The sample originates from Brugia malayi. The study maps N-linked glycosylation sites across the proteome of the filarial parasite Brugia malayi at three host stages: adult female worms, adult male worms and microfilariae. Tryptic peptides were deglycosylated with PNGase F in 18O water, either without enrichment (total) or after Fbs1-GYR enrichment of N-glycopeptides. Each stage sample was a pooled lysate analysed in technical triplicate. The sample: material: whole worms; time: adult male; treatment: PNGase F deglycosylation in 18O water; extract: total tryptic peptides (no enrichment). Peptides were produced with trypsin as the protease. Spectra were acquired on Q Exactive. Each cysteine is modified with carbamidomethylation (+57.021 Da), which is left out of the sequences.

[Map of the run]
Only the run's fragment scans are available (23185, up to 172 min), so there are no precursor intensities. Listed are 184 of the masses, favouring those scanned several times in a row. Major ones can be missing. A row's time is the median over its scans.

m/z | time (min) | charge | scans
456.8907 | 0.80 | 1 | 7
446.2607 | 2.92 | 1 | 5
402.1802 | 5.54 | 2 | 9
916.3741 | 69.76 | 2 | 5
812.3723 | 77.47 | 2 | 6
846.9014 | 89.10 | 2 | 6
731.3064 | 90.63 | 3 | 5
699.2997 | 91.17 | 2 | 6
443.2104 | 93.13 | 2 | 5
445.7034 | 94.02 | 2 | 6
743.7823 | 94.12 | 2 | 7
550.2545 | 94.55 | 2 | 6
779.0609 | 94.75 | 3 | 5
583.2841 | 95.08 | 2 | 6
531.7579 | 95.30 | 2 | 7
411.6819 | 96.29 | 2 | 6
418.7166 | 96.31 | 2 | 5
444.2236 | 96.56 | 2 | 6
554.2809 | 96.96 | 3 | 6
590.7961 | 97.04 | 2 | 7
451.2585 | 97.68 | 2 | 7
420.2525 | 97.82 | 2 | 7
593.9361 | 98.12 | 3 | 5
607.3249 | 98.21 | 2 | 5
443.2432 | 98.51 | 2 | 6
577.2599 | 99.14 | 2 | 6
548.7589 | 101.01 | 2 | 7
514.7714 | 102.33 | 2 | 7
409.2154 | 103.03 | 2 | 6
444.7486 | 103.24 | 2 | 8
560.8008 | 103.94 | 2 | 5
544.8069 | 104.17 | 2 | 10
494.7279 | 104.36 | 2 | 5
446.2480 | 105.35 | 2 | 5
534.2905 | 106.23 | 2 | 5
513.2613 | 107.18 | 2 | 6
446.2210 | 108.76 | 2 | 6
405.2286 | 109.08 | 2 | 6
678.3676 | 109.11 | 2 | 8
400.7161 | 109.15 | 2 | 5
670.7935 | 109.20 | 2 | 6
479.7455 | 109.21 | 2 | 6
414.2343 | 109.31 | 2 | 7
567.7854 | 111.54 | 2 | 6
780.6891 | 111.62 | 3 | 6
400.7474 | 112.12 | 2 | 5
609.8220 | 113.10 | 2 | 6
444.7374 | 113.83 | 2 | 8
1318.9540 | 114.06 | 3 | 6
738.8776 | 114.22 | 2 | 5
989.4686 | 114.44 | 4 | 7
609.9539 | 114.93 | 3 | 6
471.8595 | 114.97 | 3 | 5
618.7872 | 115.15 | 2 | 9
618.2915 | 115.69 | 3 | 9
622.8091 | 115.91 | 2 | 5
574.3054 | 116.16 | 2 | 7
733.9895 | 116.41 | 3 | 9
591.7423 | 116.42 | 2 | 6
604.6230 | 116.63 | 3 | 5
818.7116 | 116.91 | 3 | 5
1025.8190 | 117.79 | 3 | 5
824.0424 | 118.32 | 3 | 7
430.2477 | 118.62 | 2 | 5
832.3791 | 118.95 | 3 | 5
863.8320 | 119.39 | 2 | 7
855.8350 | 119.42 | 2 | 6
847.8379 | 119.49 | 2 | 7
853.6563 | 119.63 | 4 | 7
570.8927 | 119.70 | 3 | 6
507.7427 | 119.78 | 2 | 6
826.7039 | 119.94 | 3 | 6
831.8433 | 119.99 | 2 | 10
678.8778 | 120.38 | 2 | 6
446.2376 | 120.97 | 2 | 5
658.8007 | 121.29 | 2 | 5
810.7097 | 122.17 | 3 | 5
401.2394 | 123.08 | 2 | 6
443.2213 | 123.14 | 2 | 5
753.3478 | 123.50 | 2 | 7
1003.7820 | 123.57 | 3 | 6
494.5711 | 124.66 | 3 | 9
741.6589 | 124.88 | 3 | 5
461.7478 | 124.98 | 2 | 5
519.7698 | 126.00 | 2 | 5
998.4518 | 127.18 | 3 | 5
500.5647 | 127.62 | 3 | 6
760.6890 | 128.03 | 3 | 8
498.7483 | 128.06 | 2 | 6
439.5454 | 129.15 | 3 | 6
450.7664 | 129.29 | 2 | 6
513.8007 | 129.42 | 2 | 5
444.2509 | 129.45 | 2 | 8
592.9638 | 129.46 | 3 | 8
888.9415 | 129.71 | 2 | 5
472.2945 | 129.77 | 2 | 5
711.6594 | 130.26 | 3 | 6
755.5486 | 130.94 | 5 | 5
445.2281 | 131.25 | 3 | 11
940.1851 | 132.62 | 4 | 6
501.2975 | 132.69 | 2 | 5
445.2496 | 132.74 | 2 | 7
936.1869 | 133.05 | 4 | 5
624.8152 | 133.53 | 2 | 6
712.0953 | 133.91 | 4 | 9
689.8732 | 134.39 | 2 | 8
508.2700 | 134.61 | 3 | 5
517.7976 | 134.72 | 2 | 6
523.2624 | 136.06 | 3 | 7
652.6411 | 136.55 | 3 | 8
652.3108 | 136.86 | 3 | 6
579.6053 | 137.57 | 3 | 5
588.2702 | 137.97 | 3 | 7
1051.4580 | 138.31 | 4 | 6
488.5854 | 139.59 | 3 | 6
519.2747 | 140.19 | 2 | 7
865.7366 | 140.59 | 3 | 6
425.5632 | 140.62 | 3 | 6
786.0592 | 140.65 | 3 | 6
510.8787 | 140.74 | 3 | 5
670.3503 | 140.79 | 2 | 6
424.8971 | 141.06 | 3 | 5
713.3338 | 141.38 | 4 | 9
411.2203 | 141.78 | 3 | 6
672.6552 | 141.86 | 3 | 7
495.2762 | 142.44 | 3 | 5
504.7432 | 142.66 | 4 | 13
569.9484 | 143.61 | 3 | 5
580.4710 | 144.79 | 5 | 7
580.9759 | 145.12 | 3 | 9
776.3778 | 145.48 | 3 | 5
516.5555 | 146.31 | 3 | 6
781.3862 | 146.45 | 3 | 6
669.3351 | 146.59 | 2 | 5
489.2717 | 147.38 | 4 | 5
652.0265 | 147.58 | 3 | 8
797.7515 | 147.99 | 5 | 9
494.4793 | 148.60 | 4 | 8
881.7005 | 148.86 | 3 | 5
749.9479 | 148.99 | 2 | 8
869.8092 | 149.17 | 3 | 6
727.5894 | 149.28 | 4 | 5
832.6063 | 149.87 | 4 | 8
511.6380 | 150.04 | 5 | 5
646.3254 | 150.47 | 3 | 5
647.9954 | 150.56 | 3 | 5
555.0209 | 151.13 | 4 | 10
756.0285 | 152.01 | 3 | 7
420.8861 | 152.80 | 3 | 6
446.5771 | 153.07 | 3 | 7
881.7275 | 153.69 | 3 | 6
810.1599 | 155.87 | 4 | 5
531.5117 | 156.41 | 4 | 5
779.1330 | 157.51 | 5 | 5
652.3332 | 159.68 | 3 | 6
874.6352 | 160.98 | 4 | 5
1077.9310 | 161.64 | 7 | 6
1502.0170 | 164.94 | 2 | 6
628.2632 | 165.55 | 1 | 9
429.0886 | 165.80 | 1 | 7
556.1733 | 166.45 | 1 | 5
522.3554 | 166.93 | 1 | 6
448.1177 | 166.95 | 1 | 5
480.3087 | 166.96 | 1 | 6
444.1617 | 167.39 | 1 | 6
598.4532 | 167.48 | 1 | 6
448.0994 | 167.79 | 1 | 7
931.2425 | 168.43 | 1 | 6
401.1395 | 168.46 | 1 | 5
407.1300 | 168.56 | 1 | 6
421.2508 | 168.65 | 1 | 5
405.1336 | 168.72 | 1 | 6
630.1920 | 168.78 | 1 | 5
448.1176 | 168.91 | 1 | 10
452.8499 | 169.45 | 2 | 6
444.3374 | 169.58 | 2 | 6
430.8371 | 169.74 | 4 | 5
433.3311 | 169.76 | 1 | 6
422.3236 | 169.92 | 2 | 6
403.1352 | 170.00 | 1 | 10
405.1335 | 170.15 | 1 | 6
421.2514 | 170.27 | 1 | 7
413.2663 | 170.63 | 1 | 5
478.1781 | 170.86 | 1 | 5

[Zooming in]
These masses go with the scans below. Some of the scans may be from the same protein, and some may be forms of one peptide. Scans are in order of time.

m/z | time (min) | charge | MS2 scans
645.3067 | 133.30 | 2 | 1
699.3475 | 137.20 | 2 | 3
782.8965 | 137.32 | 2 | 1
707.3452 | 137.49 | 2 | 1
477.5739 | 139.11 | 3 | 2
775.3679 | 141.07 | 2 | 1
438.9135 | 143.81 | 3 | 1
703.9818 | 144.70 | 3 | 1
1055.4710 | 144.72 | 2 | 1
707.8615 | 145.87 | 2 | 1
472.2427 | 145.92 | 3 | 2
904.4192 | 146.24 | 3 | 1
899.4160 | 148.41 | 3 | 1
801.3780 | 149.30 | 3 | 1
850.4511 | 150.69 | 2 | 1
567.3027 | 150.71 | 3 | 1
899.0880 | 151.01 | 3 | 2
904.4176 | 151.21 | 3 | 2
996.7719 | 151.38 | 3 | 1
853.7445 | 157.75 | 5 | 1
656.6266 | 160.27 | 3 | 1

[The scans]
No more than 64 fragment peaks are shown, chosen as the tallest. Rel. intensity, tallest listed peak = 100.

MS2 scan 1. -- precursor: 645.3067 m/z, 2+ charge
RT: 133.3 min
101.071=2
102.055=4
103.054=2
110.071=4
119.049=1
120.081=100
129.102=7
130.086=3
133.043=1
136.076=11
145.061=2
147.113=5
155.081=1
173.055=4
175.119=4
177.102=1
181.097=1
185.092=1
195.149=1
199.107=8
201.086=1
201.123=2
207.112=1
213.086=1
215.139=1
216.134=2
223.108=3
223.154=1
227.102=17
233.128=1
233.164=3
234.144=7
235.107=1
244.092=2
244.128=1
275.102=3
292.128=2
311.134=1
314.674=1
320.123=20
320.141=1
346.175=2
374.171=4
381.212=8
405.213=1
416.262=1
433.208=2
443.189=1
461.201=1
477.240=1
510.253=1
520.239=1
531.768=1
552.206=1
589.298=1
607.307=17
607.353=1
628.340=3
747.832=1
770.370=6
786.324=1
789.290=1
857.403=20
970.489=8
First choice: DGFISYPEFSK (99%)
Source protein: Bm4397 (Bm4397, A0A0H5S520)
Labelled peaks:
mz,ion
120.081,immonium F
320.123,b3
857.403,y7
227.102,internal PE
607.307,y5
136.076,immonium Y
381.212,y3
970.489,y8
199.107,internal PE-CO
234.144,y2
129.102,y1-H2O
770.370,y6
147.113,y1
374.171,internal PEF
173.055,b2
102.055,immonium E
130.086,y1-NH3
201.123,internal IS
216.134,y2-H2O
433.208,b4
145.061,a2
292.128,a3
589.298,y5-H2O
235.107,internal FS
461.201,internal PEFS
510.253,y4
520.239,b5
405.213,a4
207.112,internal FS-CO

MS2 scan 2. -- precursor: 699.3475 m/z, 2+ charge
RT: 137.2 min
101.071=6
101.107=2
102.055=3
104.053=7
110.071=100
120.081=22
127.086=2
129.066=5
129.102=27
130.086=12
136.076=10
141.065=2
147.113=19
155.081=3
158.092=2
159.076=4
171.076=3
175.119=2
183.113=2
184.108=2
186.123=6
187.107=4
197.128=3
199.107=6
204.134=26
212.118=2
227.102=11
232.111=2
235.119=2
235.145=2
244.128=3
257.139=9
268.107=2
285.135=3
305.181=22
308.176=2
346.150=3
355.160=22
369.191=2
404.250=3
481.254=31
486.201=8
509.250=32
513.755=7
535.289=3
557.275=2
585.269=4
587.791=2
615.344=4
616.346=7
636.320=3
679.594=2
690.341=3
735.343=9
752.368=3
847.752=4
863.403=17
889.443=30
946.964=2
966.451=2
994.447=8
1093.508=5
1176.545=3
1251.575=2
First choice: [Gln->pyro-Glu]-QLFHPEQMVTGK (99%)
Source protein: Tubulin alpha chain (Bm2748, A0A4E9EU60)
Labelled peaks:
mz,ion
110.071,immonium H
509.250,b4
481.254,a4
889.443,y8
129.102,y1-H2O
204.134,y2
355.160,internal PEQ
120.081,immonium F
305.181,y3
147.113,y1
863.403,b7
130.086,y1-NH3
227.102,internal PE
257.139,internal FH-CO
735.343,b6
486.201,internal PEQM
994.447,b8
513.755,y9++
104.053,immonium M
186.123,y2-H2O
199.107,internal PE-CO
101.071,immonium Q
1093.508,b9
159.076,internal TG
585.269,internal PEQMV
187.107,y2-NH3
1176.545,b10-H2O
197.128,a2
535.289,y5
102.055,immonium E
690.341,p-H2O++
285.135,internal FH
404.250,y4
141.065,internal TG-H2O
235.119,internal HP
966.451,a8
101.107,immonium K
1251.575,b11

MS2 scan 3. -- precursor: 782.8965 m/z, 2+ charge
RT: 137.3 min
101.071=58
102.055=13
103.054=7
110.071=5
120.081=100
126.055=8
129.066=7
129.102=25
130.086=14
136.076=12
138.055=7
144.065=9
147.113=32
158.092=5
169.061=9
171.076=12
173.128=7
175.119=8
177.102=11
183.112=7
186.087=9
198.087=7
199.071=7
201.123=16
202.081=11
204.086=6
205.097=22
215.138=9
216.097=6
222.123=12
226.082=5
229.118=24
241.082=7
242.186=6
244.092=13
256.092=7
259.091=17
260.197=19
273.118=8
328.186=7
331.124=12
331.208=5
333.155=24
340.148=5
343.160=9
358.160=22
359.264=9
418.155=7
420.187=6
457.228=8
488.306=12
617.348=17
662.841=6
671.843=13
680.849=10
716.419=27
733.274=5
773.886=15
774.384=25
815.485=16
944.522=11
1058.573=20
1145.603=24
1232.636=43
First choice: FGQSSNEVVEEVLK (99%)
Source protein: BMA-ATLN-1, isoform h (Bm1_39950, A0A5S6PT94)
Labelled peaks:
mz,ion
120.081,immonium F
101.071,immonium Q
1232.636,y11
147.113,y1
716.419,y6
129.102,y1-H2O
774.384,p-NH3++
333.155,b3
1145.603,y10
229.118,internal EV
205.097,b2
358.160,internal VEE
1058.573,y9
260.197,y2
617.348,y5
259.091,internal EE
201.123,internal EV-CO
815.485,y7
773.886,p-H2O++
130.086,y1-NH3
244.092,internal NE
671.843,y12-H2O++
102.055,immonium E
488.306,y4
331.124,internal SNE
202.081,internal SN
944.522,y8
177.102,a2
680.849,y12++
359.264,y3
186.087,internal GQ
343.160,internal NEV
457.228,internal EVVE
273.118,internal GQS
418.155,internal SSNE
198.087,internal QS-H2O
241.082,internal EE-H2O
328.186,internal EVV
242.186,y2-H2O
420.187,b4
216.097,internal QS
733.274,b7-NH3
340.148,internal VEE-H2O
158.092,internal GQ-CO
226.082,internal NE-H2O

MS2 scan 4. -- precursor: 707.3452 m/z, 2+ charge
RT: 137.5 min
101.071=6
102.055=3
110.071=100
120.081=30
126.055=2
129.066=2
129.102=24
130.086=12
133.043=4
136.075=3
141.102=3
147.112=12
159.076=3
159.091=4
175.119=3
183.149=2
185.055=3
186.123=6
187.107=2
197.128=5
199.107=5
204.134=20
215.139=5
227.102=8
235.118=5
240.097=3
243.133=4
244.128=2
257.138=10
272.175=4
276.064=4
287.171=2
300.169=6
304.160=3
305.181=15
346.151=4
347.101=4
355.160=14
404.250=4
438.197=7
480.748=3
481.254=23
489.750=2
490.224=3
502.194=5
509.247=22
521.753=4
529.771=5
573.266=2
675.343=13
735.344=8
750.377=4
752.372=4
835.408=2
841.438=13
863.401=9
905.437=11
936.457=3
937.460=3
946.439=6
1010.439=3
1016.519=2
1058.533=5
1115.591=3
Relative to scan 2, the neutral mass is about 16.00 Da heavier. Recurring here: that scan's b4, b6, b7, y1, y2, y3 and y4. Shifted by that mass, divided by the ion's charge: scan 2's b8 to 1010.439, y8 to 905.437, y9++ to 521.753.
First choice: [Gln->pyro-Glu]-QLFHPEQM[Oxidation]VTGK (99%)
Source protein: Tubulin alpha chain (Bm2748, A0A4E9EU60)
Labelled peaks:
mz,ion
110.071,immonium H
120.081,immonium F
129.102,y1-H2O
481.254,a4
509.247,b4
204.134,y2
305.181,y3
355.160,b3-NH3
841.438,y8-CH4SO
675.343,p-CH4SO++
147.112,y1
130.086,y1-NH3
905.437,y8
863.401,b7
735.344,b6
227.102,internal PE
101.071,immonium Q
186.123,y2-H2O
946.439,b8-CH4SO
502.194,internal PEQM[Oxidation]
235.118,internal HP
197.128,a2
199.107,internal PE-CO
521.753,y9++
404.250,y4
159.076,internal TG
102.055,immonium E
1010.439,b8
187.107,y2-NH3
835.408,a7
489.750,y9-CH4SO++
287.171,y3-H2O
Likely also present: CDAEWFLGEER, charge 2, m/z 706.30; its peaks: y1 175.119, b2 276.064, y2 304.160, b3 347.101, y4 490.224, y6 750.377, y7 936.457

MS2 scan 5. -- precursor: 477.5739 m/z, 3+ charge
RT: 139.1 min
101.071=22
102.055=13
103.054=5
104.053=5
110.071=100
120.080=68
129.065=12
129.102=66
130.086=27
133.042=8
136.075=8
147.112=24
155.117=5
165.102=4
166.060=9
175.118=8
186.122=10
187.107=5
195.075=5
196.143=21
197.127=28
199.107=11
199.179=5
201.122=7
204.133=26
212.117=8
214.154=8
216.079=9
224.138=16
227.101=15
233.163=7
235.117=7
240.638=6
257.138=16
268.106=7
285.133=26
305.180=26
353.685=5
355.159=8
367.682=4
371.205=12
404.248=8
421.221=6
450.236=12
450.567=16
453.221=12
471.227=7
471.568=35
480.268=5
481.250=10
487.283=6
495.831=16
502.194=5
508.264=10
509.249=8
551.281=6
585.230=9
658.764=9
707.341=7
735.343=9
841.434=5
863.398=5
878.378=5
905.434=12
Compared with scan 4, this peptide measures about 17.02 Da heavier. Shared peaks include that scan's y1, y2, y3, y4 and y8.
First choice: QLFHPEQM[Oxidation]VTGK (99%)
Source protein: Tubulin alpha chain (Bm2748, A0A4E9EU60)
Labelled peaks:
mz,ion
110.071,immonium H
120.080,immonium F
129.102,y1-H2O
471.568,p-H2O+++
130.086,y1-NH3
305.180,y3
285.133,internal FH
204.133,y2
147.112,y1
101.071,a1
224.138,b2-H2O
257.138,internal FH-CO
227.101,internal PE
102.055,immonium E
453.221,y8++
371.205,b3-H2O
905.434,y8
199.107,internal PE-CO
186.122,y2-H2O
508.264,b4-H2O
735.343,b6-NH3
214.154,a2
509.249,b4-NH3
355.159,internal PEQ
404.248,y4
235.117,internal HP
201.122,internal VT
487.283,y5-CH4SO
551.281,y5
421.221,y8-CH4SO++
502.194,internal PEQM[Oxidation]
104.053,immonium M
187.107,y2-NH3
863.398,b7-NH3
841.434,y8-CH4SO
367.682,b6-H2O++

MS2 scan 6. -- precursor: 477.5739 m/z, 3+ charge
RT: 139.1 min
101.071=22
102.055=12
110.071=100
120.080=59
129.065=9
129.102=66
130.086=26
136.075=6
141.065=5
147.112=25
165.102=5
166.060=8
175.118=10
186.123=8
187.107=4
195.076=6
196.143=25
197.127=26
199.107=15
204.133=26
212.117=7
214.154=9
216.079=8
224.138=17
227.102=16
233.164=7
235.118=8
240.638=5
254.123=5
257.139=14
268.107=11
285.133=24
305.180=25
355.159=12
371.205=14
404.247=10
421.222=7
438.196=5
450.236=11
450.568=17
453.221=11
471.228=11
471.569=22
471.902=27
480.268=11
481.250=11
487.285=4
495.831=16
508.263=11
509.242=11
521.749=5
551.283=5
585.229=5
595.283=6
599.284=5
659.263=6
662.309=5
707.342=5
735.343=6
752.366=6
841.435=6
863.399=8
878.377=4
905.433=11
Same precursor as scan 5 and at about the same time. Shared peaks include that scan's y1, y2, y3, y4, y5, y8 and y8++.
First choice: QLFHPEQM[Oxidation]VTGK (99%)
Source protein: Tubulin alpha chain (Bm2748, A0A4E9EU60)
Labelled peaks:
mz,ion
110.071,immonium H
129.102,y1-H2O
120.080,immonium F
471.902,p-H2O+++ M+1
204.133,y2
130.086,y1-NH3
147.112,y1
305.180,y3
285.133,internal FH
471.569,p-H2O+++
101.071,a1
224.138,b2-H2O
227.102,internal PE
199.107,internal PE-CO
371.205,b3-H2O
257.139,internal FH-CO
102.055,immonium E
355.159,internal PEQ
905.433,y8
509.242,b4-NH3
508.263,b4-H2O
453.221,y8++
404.247,y4
214.154,a2
186.123,y2-H2O
235.118,internal HP
863.399,b7-NH3
421.222,y8-CH4SO++
752.366,b6
841.435,y8-CH4SO
595.283,y10++
735.343,b6-NH3
551.283,y5
662.309,y6-NH3
521.749,y9++
487.285,y5-CH4SO
187.107,y2-NH3

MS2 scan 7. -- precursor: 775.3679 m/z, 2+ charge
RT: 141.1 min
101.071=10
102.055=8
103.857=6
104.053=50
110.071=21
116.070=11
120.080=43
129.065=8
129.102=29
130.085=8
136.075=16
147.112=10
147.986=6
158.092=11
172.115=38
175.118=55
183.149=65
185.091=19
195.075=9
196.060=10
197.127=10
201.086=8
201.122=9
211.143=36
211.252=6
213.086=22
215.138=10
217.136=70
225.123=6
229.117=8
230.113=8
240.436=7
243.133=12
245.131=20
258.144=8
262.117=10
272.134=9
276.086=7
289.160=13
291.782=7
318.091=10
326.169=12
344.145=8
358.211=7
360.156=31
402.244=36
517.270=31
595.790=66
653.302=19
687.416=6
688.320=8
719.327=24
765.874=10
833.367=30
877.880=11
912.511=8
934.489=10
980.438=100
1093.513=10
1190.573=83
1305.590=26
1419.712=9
First choice: MLDPIFNSDDLNR (99%)
Source protein: Bm4397 (Bm4397, A0A0H5S520)
Labelled peaks:
mz,ion
980.438,y8
1190.573,y10
217.136,a2
595.790,y10++
183.149,internal PI-CO
175.118,y1
104.053,immonium M
120.080,immonium F
211.143,internal PI
402.244,y3
360.156,b3
517.270,y4
833.367,y7
1305.590,y11
719.327,y6
213.086,internal DP
245.131,b2
653.302,y11++
185.091,internal DP-CO
289.160,y2
326.169,internal LDP
158.092,y1-NH3
262.117,internal FN
1093.513,y9
318.091,internal SDD
272.134,y2-NH3
201.122,internal LD-CO
229.117,internal LD
344.145,internal DDL
358.211,internal PIF

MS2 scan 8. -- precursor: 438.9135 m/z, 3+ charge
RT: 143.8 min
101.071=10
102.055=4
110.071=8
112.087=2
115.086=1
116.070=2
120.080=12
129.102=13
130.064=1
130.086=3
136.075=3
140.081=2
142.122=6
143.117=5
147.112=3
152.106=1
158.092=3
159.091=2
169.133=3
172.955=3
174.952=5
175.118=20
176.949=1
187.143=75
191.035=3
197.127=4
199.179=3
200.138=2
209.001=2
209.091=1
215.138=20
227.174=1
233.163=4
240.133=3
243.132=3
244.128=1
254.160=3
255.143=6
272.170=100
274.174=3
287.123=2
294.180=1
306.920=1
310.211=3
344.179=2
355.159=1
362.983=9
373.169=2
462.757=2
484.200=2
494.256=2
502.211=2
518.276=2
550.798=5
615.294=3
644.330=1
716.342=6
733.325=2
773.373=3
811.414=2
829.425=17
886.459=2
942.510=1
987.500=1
First choice: TLLTLEEKDPR (99%)
Source protein: Small ribosomal subunit protein uS4 (bma-rps-9, A0A0K0J025)
Labelled peaks:
mz,ion
272.170,y2
187.143,a2
175.118,y1
215.138,b2
255.143,y2-NH3
550.798,y9++
197.127,b2-H2O
102.055,immonium E
310.211,b3-H2O
254.160,y2-H2O
243.132,internal LE
773.373,y6
199.179,internal LL-CO
158.092,y1-NH3
886.459,y7
502.211,internal EEKD
373.169,internal EKD
112.087,immonium R-NH3
494.256,y8++
344.179,internal TLE
644.330,y5
355.159,internal EKD-H2O
244.128,internal KD
987.500,y8
227.174,internal LL

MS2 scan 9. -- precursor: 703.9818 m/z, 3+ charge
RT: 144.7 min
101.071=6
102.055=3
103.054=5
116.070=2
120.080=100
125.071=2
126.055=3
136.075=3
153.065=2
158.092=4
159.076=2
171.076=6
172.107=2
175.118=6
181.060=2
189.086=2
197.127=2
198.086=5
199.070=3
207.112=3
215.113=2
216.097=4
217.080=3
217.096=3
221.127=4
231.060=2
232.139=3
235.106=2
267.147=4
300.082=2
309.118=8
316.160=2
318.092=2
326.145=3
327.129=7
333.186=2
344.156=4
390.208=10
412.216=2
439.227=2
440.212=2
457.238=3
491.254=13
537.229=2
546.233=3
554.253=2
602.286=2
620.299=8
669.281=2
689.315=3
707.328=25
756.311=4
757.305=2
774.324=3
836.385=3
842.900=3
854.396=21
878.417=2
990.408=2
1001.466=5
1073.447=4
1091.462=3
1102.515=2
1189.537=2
First choice: QSQIDDSFSTFFSETGTGR (99%)
Source protein: Tubulin alpha chain (Bm2748, A0A4E9EU60)
Labelled peaks:
mz,ion
120.080,immonium F
707.328,y7
854.396,y8
491.254,y5
390.208,y4
620.299,y6
327.129,b3-NH3
175.118,y1
101.071,a1
171.076,internal ST-H2O
1001.466,y9
198.086,b2-H2O
216.097,b2
756.311,b7-H2O
158.092,y1-NH3
344.156,b3
207.112,internal SF-CO
774.324,b7
326.145,b3-H2O
232.139,y2
689.315,y7-H2O
102.055,immonium E
1091.462,b10-H2O
217.096,internal SF-H2O
836.385,y8-H2O
217.080,internal SE
457.238,b4
199.070,b2-NH3
235.106,internal SF
440.212,b4-NH3
189.086,internal ST
215.113,y2-NH3
333.186,y3
554.253,b5-H2O
231.060,internal DD
990.408,b9-H2O
602.286,y6-H2O
1102.515,y10
316.160,a3
669.281,b6-H2O
1189.537,y11
318.092,internal DDS
300.082,internal DDS-H2O
439.227,b4-H2O
159.076,internal TG

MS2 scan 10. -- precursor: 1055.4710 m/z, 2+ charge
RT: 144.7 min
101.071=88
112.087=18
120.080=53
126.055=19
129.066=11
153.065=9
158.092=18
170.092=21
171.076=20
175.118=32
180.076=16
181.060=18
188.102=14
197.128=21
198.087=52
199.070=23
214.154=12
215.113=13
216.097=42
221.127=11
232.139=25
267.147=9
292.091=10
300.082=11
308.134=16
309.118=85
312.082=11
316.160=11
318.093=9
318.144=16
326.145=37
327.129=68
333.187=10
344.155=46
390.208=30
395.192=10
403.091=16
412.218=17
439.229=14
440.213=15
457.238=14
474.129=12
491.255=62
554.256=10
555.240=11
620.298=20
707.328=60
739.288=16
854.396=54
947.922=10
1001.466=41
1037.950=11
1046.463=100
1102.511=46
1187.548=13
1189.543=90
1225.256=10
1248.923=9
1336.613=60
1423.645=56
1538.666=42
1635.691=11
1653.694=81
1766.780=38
Same neutral mass as scan 9, in a different charge state and at about the same time. The peaks in common include that scan's y4, y5, y6, y7, y8, y9, y10 and y11.
First choice: QSQIDDSFSTFFSETGTGR (99%)
Source protein: Tubulin alpha chain (Bm2748, A0A4E9EU60)
Labelled peaks:
mz,ion
1046.463,p-H2O++
1189.543,y11
101.071,a1
1653.694,y15
327.129,b3-NH3
491.255,y5
1336.613,y12
707.328,y7
1423.645,y13
854.396,y8
120.080,immonium F
198.087,b2-H2O
1102.511,y10
344.155,b3
1538.666,y14
216.097,b2
1001.466,y9
1766.780,y16
326.145,b3-H2O
175.118,y1
390.208,y4
232.139,y2
199.070,b2-NH3
620.298,y6
158.092,y1-NH3
112.087,immonium R-NH3
440.213,b4-NH3
188.102,a2
439.229,b4-H2O
457.238,b4
215.113,y2-NH3
316.160,a3
555.240,b5-NH3
1635.691,y15-H2O
300.082,internal DDS-H2O
947.922,y17++
333.187,y3
554.256,b5-H2O
318.093,internal DDS

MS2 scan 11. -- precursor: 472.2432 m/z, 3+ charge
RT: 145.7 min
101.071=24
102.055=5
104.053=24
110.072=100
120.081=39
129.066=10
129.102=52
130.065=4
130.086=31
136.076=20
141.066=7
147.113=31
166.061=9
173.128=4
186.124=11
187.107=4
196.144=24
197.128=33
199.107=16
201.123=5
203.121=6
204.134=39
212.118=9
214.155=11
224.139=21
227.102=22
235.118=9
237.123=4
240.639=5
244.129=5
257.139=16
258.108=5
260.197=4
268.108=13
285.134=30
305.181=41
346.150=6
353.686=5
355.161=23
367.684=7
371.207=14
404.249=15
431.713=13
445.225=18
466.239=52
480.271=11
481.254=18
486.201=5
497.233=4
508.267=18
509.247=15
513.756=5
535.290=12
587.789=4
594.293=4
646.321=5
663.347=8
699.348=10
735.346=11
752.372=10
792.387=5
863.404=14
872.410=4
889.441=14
Compared with scan 5, the neutral mass is about 15.99 Da lighter. Recurring here: that scan's y1, y2, y3 and y4. Moved by the same mass, divided by the ion's charge: scan 5's y5 to 535.290, y8 to 889.441, y8++ to 445.225.
First choice: QLFHPEQMVTGK (99%)
Source protein: Tubulin alpha chain (Bm2748, A0A4E9EU60)
Labelled peaks:
mz,ion
110.072,immonium H
466.239,p-H2O+++
129.102,y1-H2O
305.181,y3
204.134,y2
120.081,immonium F
130.086,y1-NH3
147.113,y1
285.134,internal FH
101.071,a1
104.053,immonium M
355.161,internal PEQ
227.102,internal PE
224.139,b2-H2O
445.225,y8++
508.267,b4-H2O
257.139,internal FH-CO
199.107,internal PE-CO
509.247,b4-NH3
404.249,y4
889.441,y8
863.404,b7-NH3
371.207,b3-H2O
431.713,b7-H2O++
535.290,y5
186.124,y2-H2O
214.155,a2
735.346,b6-NH3
752.372,b6
235.118,internal HP
663.347,y6
367.684,b6-H2O++
102.055,immonium E
201.123,internal VT
646.321,y6-NH3
486.201,internal PEQM
792.387,y7
258.108,internal EQ
513.756,y9++
872.410,y8-NH3
187.107,y2-NH3
173.128,internal VT-CO
497.233,b8-H2O++

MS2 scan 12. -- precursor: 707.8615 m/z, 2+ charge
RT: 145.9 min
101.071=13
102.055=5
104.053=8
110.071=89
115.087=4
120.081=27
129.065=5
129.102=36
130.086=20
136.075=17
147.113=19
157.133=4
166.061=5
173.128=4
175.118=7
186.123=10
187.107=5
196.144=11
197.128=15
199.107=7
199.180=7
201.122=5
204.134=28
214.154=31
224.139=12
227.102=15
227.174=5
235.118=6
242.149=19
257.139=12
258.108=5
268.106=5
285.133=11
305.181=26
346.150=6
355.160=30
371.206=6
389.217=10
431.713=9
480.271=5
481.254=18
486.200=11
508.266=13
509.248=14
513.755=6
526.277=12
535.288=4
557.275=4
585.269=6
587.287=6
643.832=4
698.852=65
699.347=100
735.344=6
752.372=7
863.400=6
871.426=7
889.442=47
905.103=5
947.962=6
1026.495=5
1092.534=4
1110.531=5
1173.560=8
Same neutral mass as scan 11, in a different charge state and at about the same time. Recurring here: scan 11's b6, y1, y2, y3, y5, y8 and y9++.
First choice: QLFHPEQMVTGK (99%)
Source protein: Tubulin alpha chain (Bm2748, A0A4E9EU60)
Labelled peaks:
mz,ion
699.347,p-NH3++
110.071,immonium H
698.852,p-H2O++
889.442,y8
129.102,y1-H2O
214.154,a2
355.160,internal PEQ
204.134,y2
120.081,immonium F
305.181,y3
130.086,y1-NH3
147.113,y1
242.149,b2
227.102,internal PE
509.248,b4-NH3
508.266,b4-H2O
101.071,a1
526.277,b4
257.139,internal FH-CO
224.139,b2-H2O
285.133,internal FH
486.200,internal PEQM
389.217,b3
186.123,y2-H2O
431.713,b7-H2O++
104.053,immonium M
1173.560,y10
199.107,internal PE-CO
752.372,b6
871.426,y8-H2O
371.206,b3-H2O
735.344,b6-NH3
587.287,y10++
235.118,internal HP
585.269,internal PEQMV
863.400,b7-NH3
513.755,y9++
102.055,immonium E
187.107,y2-NH3
1026.495,y9
201.122,internal VT
258.108,internal EQ
1110.531,b9
1092.534,b9-H2O
173.128,internal VT-CO
535.288,y5
643.832,y11++

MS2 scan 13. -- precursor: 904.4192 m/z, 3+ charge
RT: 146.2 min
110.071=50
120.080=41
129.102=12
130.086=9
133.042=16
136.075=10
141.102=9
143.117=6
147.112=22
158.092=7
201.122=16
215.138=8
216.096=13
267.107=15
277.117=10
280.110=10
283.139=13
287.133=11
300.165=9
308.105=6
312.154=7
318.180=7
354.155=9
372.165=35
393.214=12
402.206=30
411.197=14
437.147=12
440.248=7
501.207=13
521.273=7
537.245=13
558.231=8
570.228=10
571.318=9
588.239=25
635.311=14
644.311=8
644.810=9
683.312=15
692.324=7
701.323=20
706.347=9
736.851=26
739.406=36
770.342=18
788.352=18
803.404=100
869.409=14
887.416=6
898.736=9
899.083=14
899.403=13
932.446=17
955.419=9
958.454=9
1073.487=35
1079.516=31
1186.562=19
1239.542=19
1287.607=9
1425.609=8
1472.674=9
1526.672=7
First choice: AYHESLSVADITNACFEPANQM[Oxidation]VK (99%)
Source protein: Tubulin alpha chain (Bm2748, A0A4E9EU60)
Labelled peaks:
mz,ion
803.404,y7
110.071,immonium H
120.080,immonium F
739.406,y7-CH4SO
1073.487,b10
372.165,b3
1079.516,y9
402.206,y7++
736.851,b14++
588.239,b5
147.112,y1
701.323,b6
1239.542,y10
1186.562,b11
788.352,b7
770.342,b7-H2O
932.446,y8
201.122,internal SL
133.042,immonium C(cam)
683.312,b6-H2O
267.107,internal HE
635.311,y5
869.409,b8-H2O
411.197,internal PANQ
501.207,b4
537.245,b10++
216.096,internal TN
283.139,internal PAN
129.102,y1-H2O
393.214,y3
437.147,internal CFE
287.133,internal TNA
280.110,internal CF-CO
136.075,immonium Y
570.228,b5-H2O
277.117,internal FE
1287.607,b12
354.155,b3-H2O
571.318,y5-CH4SO
644.810,b12++ M+1
958.454,b9
130.086,y1-NH3
898.736,p-NH3+++
706.347,y6
644.311,b12++
558.231,internal PANQM[Oxidation]
215.138,internal IT
521.273,y4
692.324,b13-H2O++
308.105,internal CF
887.416,b8

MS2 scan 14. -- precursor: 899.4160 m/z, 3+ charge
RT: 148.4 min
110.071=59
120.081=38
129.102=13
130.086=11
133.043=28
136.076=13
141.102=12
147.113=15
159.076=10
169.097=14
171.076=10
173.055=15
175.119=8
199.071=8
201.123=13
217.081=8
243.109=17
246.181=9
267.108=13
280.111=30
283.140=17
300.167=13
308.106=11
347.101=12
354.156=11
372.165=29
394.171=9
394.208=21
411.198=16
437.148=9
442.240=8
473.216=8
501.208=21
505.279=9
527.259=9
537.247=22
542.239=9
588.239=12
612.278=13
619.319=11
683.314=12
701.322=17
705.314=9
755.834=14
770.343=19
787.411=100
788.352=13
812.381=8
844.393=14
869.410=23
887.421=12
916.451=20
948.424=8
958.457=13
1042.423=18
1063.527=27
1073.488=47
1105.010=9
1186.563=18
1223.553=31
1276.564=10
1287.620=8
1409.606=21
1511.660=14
Relative to scan 13, the neutral mass is about 15.01 Da lighter. Shared peaks include scan 13's b7, b8, b9, b10, b10++, b11, b12 and y1.
First choice: AYHESLSVADITN[Deamidated]ACFEPANQMVK (95%)
Source protein: Tubulin alpha chain (Bm2748, A0A4E9EU60)
Labelled peaks:
mz,ion
787.411,y7
110.071,immonium H
1073.488,b10
120.081,immonium F
1223.553,y10
280.111,internal CF-CO
372.165,b3
133.043,immonium C(cam)
1063.527,y9
869.410,b8-H2O
537.247,b10++
501.208,b4
394.208,y7++
1409.606,y12
916.451,y8
770.343,b7-H2O
1186.563,b11
701.322,b6
243.109,internal NQ
283.140,internal PAN
411.198,internal PANQ
147.113,y1
755.834,y13++
169.097,internal PA
958.457,b9
136.076,immonium Y
612.278,y10++
201.123,internal SL
267.108,internal HE
129.102,y1-H2O
788.352,b7
141.102,internal PA-CO
588.239,b5
887.421,b8
347.101,internal N[Deamidated]AC
683.314,b6-H2O
130.086,y1-NH3
354.156,b3-H2O
619.319,y5
308.106,internal CF
1276.564,y11-H2O
246.181,y2
437.148,internal CFE
705.314,y12++
542.239,internal PANQM
505.279,y4
217.081,internal ES
1287.620,b12
812.381,y14++
199.071,internal ES-H2O
473.216,a4

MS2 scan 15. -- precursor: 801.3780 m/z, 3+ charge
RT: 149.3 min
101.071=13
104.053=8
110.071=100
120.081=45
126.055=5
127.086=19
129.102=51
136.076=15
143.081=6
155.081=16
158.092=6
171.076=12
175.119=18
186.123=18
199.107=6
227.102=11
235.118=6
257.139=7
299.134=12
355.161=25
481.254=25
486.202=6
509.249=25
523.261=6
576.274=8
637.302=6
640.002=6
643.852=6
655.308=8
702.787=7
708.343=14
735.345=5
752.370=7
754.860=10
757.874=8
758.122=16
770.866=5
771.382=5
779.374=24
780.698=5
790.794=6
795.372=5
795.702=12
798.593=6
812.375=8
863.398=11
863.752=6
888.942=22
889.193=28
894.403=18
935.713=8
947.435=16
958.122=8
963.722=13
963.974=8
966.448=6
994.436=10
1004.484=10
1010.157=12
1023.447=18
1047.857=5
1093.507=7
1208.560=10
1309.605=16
Compared with scan 2, this peptide measures about 1004.43 Da heavier. Shared peaks include scan 2's b4, b6, b7, b8 and b9. Moved by the same mass: that scan's y2 to 1208.560 (y11 here), y3 to 1309.605 (y12 here).
First choice: [Gln->pyro-Glu]-QLFHPEQMVTGKEDAANNYAR (99%)
Source protein: Tubulin alpha chain (Bm2748, A0A4E9EU60)
Labelled peaks:
mz,ion
110.071,immonium H
120.081,immonium F
481.254,a4
509.249,b4
355.161,b3-NH3
779.374,y7
894.403,y8
1023.447,y9
175.119,y1
186.123,internal GK
947.435,y17++
1309.605,y12
136.076,immonium Y
708.343,y6
101.071,immonium Q
795.702,p-NH3+++
863.398,b7
227.102,internal PE
994.436,b8
754.860,b13++
1208.560,y11
104.053,immonium M
812.375,b14++
576.274,y10++
655.308,y12++
1093.507,b9
143.081,internal AA
486.202,internal PEQM
523.261,y4
966.448,a8
637.302,y5
199.107,internal PE-CO
235.118,internal HP
158.092,y1-NH3
795.372,p-H2O+++
735.345,b6

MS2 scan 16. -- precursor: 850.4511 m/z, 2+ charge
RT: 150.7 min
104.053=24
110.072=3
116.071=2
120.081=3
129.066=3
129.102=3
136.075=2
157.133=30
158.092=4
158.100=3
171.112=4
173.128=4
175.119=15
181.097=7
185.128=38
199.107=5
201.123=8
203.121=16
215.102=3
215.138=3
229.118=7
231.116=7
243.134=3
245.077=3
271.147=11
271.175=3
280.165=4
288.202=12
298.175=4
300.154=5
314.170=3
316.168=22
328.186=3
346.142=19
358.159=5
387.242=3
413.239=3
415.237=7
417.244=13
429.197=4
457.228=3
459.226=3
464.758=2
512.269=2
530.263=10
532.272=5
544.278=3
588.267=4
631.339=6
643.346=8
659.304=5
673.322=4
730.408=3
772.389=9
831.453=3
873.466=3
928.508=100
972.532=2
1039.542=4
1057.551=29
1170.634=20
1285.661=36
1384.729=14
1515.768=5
First choice: AIMVDLEPTVVDEIR (99%)
Source protein: Tubulin alpha chain (Bm2748, A0A4E9EU60)
Labelled peaks:
mz,ion
928.508,y8
185.128,b2
1285.661,y11
157.133,a2
1057.551,y9
104.053,immonium M
316.168,b3
1170.634,y10
346.142,internal MVD
203.121,internal MV-CO
175.119,y1
1384.729,y12
417.244,y3
288.202,y2
530.263,b5
772.389,b7
201.123,internal TV
643.346,b6
231.116,internal MV
181.097,internal PT-H2O
229.118,internal DL
415.237,b4
631.339,y5
199.107,internal PT
1515.768,y13
358.159,internal DLE
532.272,y4
280.165,internal PTV-H2O
298.175,internal PTV
171.112,internal PT-CO
1039.542,y9-H2O
158.092,y1-NH3
173.128,internal TV-CO
243.134,internal LE
314.170,internal VVD
215.102,internal VD
271.175,y2-NH3
459.226,internal IMVD
328.186,internal VDL
831.453,y7
457.228,internal VDLE
730.408,y6
245.077,internal DE
215.138,internal LE-CO
387.242,a4
512.269,internal PTVVD
464.758,y8++

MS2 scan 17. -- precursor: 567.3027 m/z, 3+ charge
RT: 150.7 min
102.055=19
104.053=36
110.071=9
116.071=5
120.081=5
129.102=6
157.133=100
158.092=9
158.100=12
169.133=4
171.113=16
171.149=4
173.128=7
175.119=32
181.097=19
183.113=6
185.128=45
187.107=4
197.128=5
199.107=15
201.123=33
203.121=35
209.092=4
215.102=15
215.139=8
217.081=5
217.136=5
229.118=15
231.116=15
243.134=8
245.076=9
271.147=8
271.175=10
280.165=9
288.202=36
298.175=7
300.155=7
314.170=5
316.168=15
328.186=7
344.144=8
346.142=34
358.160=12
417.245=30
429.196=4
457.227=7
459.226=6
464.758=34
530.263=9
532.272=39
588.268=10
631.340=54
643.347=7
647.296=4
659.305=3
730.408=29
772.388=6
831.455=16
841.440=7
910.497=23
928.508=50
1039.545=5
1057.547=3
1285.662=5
The same neutral mass as scan 16, at another charge and at about the same time. Recurring here: scan 16's y4, y5, y6, y7, y8, y8++, y9 and y11.
First choice: AIMVDLEPTVVDEIR (99%)
Source protein: Tubulin alpha chain (Bm2748, A0A4E9EU60)
Labelled peaks:
mz,ion
157.133,a2
631.340,y5
928.508,y8
185.128,b2
532.272,y4
104.053,immonium M
288.202,y2
203.121,internal MV-CO
346.142,internal MVD
464.758,y8++
201.123,internal TV
175.119,y1
417.245,y3
730.408,y6
910.497,y8-H2O
181.097,internal PT-H2O
102.055,immonium E
831.455,y7
171.113,internal PT-CO
215.102,internal VD
199.107,internal PT
316.168,b3
231.116,internal MV
229.118,internal DL
358.160,internal DLE
271.175,y2-NH3
245.076,internal DE
158.092,y1-NH3
280.165,internal PTV-H2O
530.263,b5
215.139,internal LE-CO
243.134,internal LE
344.144,internal VDE
173.128,internal TV-CO
298.175,internal PTV
457.227,internal VDLE
328.186,internal VDL
643.347,b6
459.226,internal IMVD
772.388,b7
183.113,internal TV-H2O
314.170,internal VVD
217.081,internal DE-CO
1039.545,y9-H2O
1285.662,y11
187.107,internal VD-CO
1057.547,y9

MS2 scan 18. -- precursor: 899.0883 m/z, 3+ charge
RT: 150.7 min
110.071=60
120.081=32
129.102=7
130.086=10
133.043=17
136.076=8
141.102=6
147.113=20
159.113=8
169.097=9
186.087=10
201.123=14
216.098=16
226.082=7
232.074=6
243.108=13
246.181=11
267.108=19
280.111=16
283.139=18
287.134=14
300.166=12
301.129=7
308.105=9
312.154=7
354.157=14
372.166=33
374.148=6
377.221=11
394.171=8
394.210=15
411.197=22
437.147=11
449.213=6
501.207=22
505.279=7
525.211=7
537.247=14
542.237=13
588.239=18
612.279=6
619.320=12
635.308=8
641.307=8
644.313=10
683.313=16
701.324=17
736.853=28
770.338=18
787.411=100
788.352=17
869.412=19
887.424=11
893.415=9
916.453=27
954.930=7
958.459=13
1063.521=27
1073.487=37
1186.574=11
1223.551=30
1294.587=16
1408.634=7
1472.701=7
Relative to scan 14, the neutral mass is about 0.98 Da lighter. The peaks in common include that scan's y4, y5, y7, y7++, y8, y9, y10 and y10++. Shifted by that mass: that scan's y12 to 1408.634.
First choice: AYHESLSVADITNACFEPANQMVK (99%)
Source protein: Tubulin alpha chain (Bm2748, A0A4E9EU60)
Labelled peaks:
mz,ion
787.411,y7
110.071,immonium H
1073.487,b10
372.166,b3
120.081,immonium F
1223.551,y10
736.853,b14++
1063.521,y9
916.453,y8
501.207,b4
411.197,internal PANQ
147.113,y1
267.108,internal HE
770.338,b7-H2O
588.239,b5
283.139,internal PAN
701.324,b6
788.352,b7
133.043,immonium C(cam)
216.098,internal TN
1294.587,y11
683.313,b6-H2O
280.111,internal CF-CO
394.210,y7++
537.247,b10++
287.134,internal TNA
354.157,b3-H2O
201.123,internal SL
542.237,internal PANQM
958.459,b9
243.108,internal NQ
619.320,y5
377.221,y3
437.147,internal CFE
246.181,y2
1186.574,b11
887.424,b8
644.313,b12++
130.086,y1-NH3
186.087,internal NA
308.105,internal CF
169.097,internal PA
893.415,p-NH3+++
635.308,b12-H2O++
136.076,immonium Y
641.307,internal PANQMV
505.279,y4
954.930,b17++
1408.634,y12
301.129,internal YH
129.102,y1-H2O
1472.701,b14
374.148,internal NQM
141.102,internal PA-CO
612.279,y10++
232.074,internal AC

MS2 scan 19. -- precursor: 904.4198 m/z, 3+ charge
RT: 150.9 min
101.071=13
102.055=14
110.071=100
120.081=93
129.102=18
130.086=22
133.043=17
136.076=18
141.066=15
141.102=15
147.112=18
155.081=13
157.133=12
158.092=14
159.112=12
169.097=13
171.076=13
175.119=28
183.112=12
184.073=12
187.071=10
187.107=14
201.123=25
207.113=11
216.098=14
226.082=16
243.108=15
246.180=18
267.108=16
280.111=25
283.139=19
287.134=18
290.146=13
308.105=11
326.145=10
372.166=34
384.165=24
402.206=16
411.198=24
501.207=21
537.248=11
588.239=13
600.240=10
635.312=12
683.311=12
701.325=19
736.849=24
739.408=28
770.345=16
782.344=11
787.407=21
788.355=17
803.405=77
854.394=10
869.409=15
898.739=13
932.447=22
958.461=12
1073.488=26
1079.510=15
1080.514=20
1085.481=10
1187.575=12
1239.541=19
Same precursor as scan 13, but 5 min later. Recurring here: that scan's b14++, y1, y5, y7, y7++, y8, y9 and y10.
First choice: AYHESLSVADITNACFEPANQM[Oxidation]VK (99%)
Source protein: Tubulin alpha chain (Bm2748, A0A4E9EU60)
Labelled peaks:
mz,ion
110.071,immonium H
120.081,immonium F
803.405,y7
372.166,b3
739.408,y7-CH4SO
1073.488,b10
280.111,internal CF-CO
201.123,internal SL
411.198,internal PANQ
736.849,b14++
130.086,y1-NH3
932.447,y8
501.207,b4
1080.514,y9 M+1
283.139,internal PAN
701.325,b6
1239.541,y10
129.102,y1-H2O
136.076,immonium Y
287.134,internal TNA
147.112,y1
246.180,y2
133.043,immonium C(cam)
788.355,b7
402.206,y7++
770.345,b7-H2O
267.108,internal HE
869.409,b8-H2O
1079.510,y9
243.108,internal NQ
141.102,internal PA-CO
102.055,immonium E
187.107,internal SV
216.098,internal TN
588.239,b5
169.097,internal PA
101.071,immonium Q
898.739,p-NH3+++
635.312,y5
683.311,b6-H2O
159.112,internal SV-CO
183.112,internal SL-H2O
958.461,b9
537.248,b10++
207.113,a2
308.105,internal CF
187.071,internal AD

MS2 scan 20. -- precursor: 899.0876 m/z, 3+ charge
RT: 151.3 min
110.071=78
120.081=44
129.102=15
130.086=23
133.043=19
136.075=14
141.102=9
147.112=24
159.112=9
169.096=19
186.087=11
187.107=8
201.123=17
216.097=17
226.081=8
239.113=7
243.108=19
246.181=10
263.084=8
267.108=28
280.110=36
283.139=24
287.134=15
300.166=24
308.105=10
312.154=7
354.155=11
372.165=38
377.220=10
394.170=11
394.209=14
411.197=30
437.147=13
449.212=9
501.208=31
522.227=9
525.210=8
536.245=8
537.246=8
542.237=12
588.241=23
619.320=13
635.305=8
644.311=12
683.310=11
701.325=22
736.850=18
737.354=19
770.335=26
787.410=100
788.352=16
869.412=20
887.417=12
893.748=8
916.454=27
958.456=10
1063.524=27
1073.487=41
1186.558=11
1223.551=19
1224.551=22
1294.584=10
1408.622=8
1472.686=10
The same precursor as scan 18. Recurring here: scan 18's y5, y7, y7++, y8, y9, y10, y11 and y12.
First choice: AYHESLSVADITNACFEPANQMVK (99%)
Source protein: Tubulin alpha chain (Bm2748, A0A4E9EU60)
Labelled peaks:
mz,ion
787.410,y7
110.071,immonium H
120.081,immonium F
1073.487,b10
372.165,b3
280.110,internal CF-CO
501.208,b4
411.197,internal PANQ
267.108,internal HE
916.454,y8
1063.524,y9
770.335,b7-H2O
147.112,y1
283.139,internal PAN
588.241,b5
130.086,y1-NH3
1224.551,y10 M+1
701.325,b6
133.043,immonium C(cam)
737.354,b14++ M+1
243.108,internal NQ
169.096,internal PA
1223.551,y10
736.850,b14++
216.097,internal TN
201.123,internal SL
788.352,b7
287.134,internal TNA
129.102,y1-H2O
394.209,y7++
136.075,immonium Y
437.147,internal CFE
619.320,y5
887.417,b8
644.311,b12++
542.237,internal PANQM
354.155,b3-H2O
683.310,b6-H2O
1186.558,b11
186.087,internal NA
1472.686,b14
1294.584,y11
308.105,internal CF
377.220,y3
246.181,y2
958.456,b9
159.112,internal SV-CO
141.102,internal PA-CO
1408.622,y12
537.246,b10++
635.305,b12-H2O++
187.107,internal SV
239.113,internal HE-CO

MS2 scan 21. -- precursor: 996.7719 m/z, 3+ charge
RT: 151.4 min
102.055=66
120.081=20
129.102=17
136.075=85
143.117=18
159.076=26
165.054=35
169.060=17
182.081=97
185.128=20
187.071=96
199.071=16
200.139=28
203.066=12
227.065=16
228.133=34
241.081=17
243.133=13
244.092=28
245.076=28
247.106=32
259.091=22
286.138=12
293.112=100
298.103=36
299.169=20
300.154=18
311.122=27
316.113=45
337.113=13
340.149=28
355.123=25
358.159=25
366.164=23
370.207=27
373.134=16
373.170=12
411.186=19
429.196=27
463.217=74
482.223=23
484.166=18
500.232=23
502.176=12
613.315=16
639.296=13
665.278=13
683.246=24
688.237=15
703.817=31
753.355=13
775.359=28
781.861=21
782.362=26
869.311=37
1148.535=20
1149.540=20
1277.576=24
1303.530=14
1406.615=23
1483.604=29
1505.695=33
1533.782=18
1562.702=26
First choice: EDLAALEKDYEEVGIDSLEGEGEGEEY (99%)
Source protein: Tubulin alpha chain (Bm2748, A0A4E9EU60)
Labelled peaks:
mz,ion
293.112,y2-H2O
182.081,y1
187.071,internal EG
136.075,immonium Y
102.055,a1
316.113,internal EGE
869.311,y8
298.103,internal EGE-H2O
1505.695,b13
703.817,b12++
1483.604,y14
245.076,b2
340.149,b3-H2O
244.092,internal GEG
429.196,b4
311.122,y2
782.362,b14++ M+1
1562.702,b14
159.076,internal EG-CO
358.159,b3
683.246,y6
1277.576,b11
500.232,b5
1406.615,b12
482.223,b5-H2O
259.091,internal EE
781.861,b14++
1149.540,b10 M+1
185.128,internal LA
1148.535,b10
411.186,b4-H2O
300.154,internal DLA
169.060,internal EG-H2O
241.081,internal EE-H2O
227.065,b2-H2O
613.315,b6
373.134,internal EGEG
753.355,b13++
639.296,b11++
243.133,internal LE
373.170,internal EKD
286.138,internal EVG
203.066,internal DS

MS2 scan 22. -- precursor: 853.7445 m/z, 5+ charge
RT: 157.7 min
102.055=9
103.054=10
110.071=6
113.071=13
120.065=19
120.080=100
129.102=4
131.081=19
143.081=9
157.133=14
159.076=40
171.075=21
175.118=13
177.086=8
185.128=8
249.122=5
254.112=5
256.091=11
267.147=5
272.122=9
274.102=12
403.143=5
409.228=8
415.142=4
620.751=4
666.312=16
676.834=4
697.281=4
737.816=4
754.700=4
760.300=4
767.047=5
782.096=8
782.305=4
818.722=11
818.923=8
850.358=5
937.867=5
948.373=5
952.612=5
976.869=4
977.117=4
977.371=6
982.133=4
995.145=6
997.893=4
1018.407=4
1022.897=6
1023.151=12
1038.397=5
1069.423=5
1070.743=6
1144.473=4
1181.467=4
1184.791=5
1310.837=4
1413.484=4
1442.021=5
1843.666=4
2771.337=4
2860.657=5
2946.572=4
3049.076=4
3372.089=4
First choice: none found

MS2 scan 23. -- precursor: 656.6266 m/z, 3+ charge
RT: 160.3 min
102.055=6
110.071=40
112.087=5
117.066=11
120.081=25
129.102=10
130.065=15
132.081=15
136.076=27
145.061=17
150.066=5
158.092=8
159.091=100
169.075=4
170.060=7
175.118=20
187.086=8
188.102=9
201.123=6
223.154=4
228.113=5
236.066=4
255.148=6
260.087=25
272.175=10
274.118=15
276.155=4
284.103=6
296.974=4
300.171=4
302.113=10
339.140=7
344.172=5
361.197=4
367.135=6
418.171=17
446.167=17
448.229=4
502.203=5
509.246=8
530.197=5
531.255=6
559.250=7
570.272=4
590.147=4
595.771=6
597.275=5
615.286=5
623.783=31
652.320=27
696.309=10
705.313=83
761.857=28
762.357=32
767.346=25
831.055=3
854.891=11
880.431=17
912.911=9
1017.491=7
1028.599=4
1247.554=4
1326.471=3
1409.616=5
First choice: SGDWIYGGDHLDGFSWR (99%)
Source protein: BMA-ATLN-1, isoform h (Bm1_39950, A0A5S6PT94)
Labelled peaks:
mz,ion
159.091,immonium W
705.313,y12++
110.071,immonium H
762.357,y13++ M+1
623.783,y11++
761.857,y13++
136.076,immonium Y
652.320,y5
120.081,immonium F
767.346,y6
260.087,b3
175.118,y1
145.061,b2
880.431,y7
446.167,b4
418.171,a4
274.118,internal SW
854.891,y14++
117.066,a2
302.113,internal DW
272.175,internal WI-CO
696.309,y12-H2O++
158.092,y1-NH3
509.246,y8++
559.250,b5
1017.491,y8
531.255,a5
367.135,internal GGDH
1409.616,y12
112.087,immonium R-NH3
344.172,y2-NH3
361.197,y2
300.171,internal WI
448.229,y3

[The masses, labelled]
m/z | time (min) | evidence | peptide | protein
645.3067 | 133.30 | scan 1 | DGFISYPEFSK | Bm4397 (A0A0H5S520)
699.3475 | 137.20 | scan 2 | [Gln->pyro-Glu]-QLFHPEQMVTGK | Tubulin alpha chain (A0A4E9EU60)
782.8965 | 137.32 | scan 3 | FGQSSNEVVEEVLK | BMA-ATLN-1, isoform h (A0A5S6PT94)
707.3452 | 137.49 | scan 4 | [Gln->pyro-Glu]-QLFHPEQM[Oxidation]VTGK | Tubulin alpha chain (A0A4E9EU60)
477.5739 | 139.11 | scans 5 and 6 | QLFHPEQM[Oxidation]VTGK | Tubulin alpha chain (A0A4E9EU60)
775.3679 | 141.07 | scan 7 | MLDPIFNSDDLNR | Bm4397 (A0A0H5S520)
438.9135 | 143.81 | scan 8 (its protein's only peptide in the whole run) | TLLTLEEKDPR | bma-rps-9 (rests on one peptide)
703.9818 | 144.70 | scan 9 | QSQIDDSFSTFFSETGTGR | Tubulin alpha chain (A0A4E9EU60)
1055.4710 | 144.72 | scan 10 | QSQIDDSFSTFFSETGTGR | Tubulin alpha chain (A0A4E9EU60)
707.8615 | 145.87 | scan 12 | QLFHPEQMVTGK | Tubulin alpha chain (A0A4E9EU60)
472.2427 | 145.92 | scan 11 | QLFHPEQMVTGK | Tubulin alpha chain (A0A4E9EU60)
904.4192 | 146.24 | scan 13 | AYHESLSVADITNACFEPANQM[Oxidation]VK | Tubulin alpha chain (A0A4E9EU60)
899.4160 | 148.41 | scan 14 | AYHESLSVADITN[Deamidated]ACFEPANQMVK | Tubulin alpha chain (A0A4E9EU60)
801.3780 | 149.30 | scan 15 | [Gln->pyro-Glu]-QLFHPEQMVTGKEDAANNYAR | Tubulin alpha chain (A0A4E9EU60)
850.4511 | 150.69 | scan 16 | AIMVDLEPTVVDEIR | Tubulin alpha chain (A0A4E9EU60)
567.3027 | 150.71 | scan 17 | AIMVDLEPTVVDEIR | Tubulin alpha chain (A0A4E9EU60)
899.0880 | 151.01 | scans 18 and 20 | AYHESLSVADITNACFEPANQMVK | Tubulin alpha chain (A0A4E9EU60)
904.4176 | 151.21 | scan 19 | AYHESLSVADITNACFEPANQM[Oxidation]VK | Tubulin alpha chain (A0A4E9EU60)
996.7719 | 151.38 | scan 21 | EDLAALEKDYEEVGIDSLEGEGEGEEY | Tubulin alpha chain (A0A4E9EU60)
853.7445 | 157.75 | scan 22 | unlabelled | -
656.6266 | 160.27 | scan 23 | SGDWIYGGDHLDGFSWR | BMA-ATLN-1, isoform h (A0A5S6PT94)

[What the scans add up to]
- Scans 1 and 7: 2 peptides of Bm4397 (Bm4397, A0A0H5S520). These scans cover residues 159-182 of its 207 residues.
- Scans 2, 4, 5, 6, 9, 10, 11, 12, 13, 14, 15, 16, 17, 18, 19, 20 and 21: 6 peptides of Tubulin alpha chain (Bm2748, A0A4E9EU60). These scans cover residues 41-59, 64-78, 84-104, 280-303 and 422-448 of its 448 residues.
- Scans 3 and 23: 2 peptides of BMA-ATLN-1, isoform h (Bm1_39950, A0A5S6PT94). These scans cover residues 46-59 and 136-152 of its 598 residues.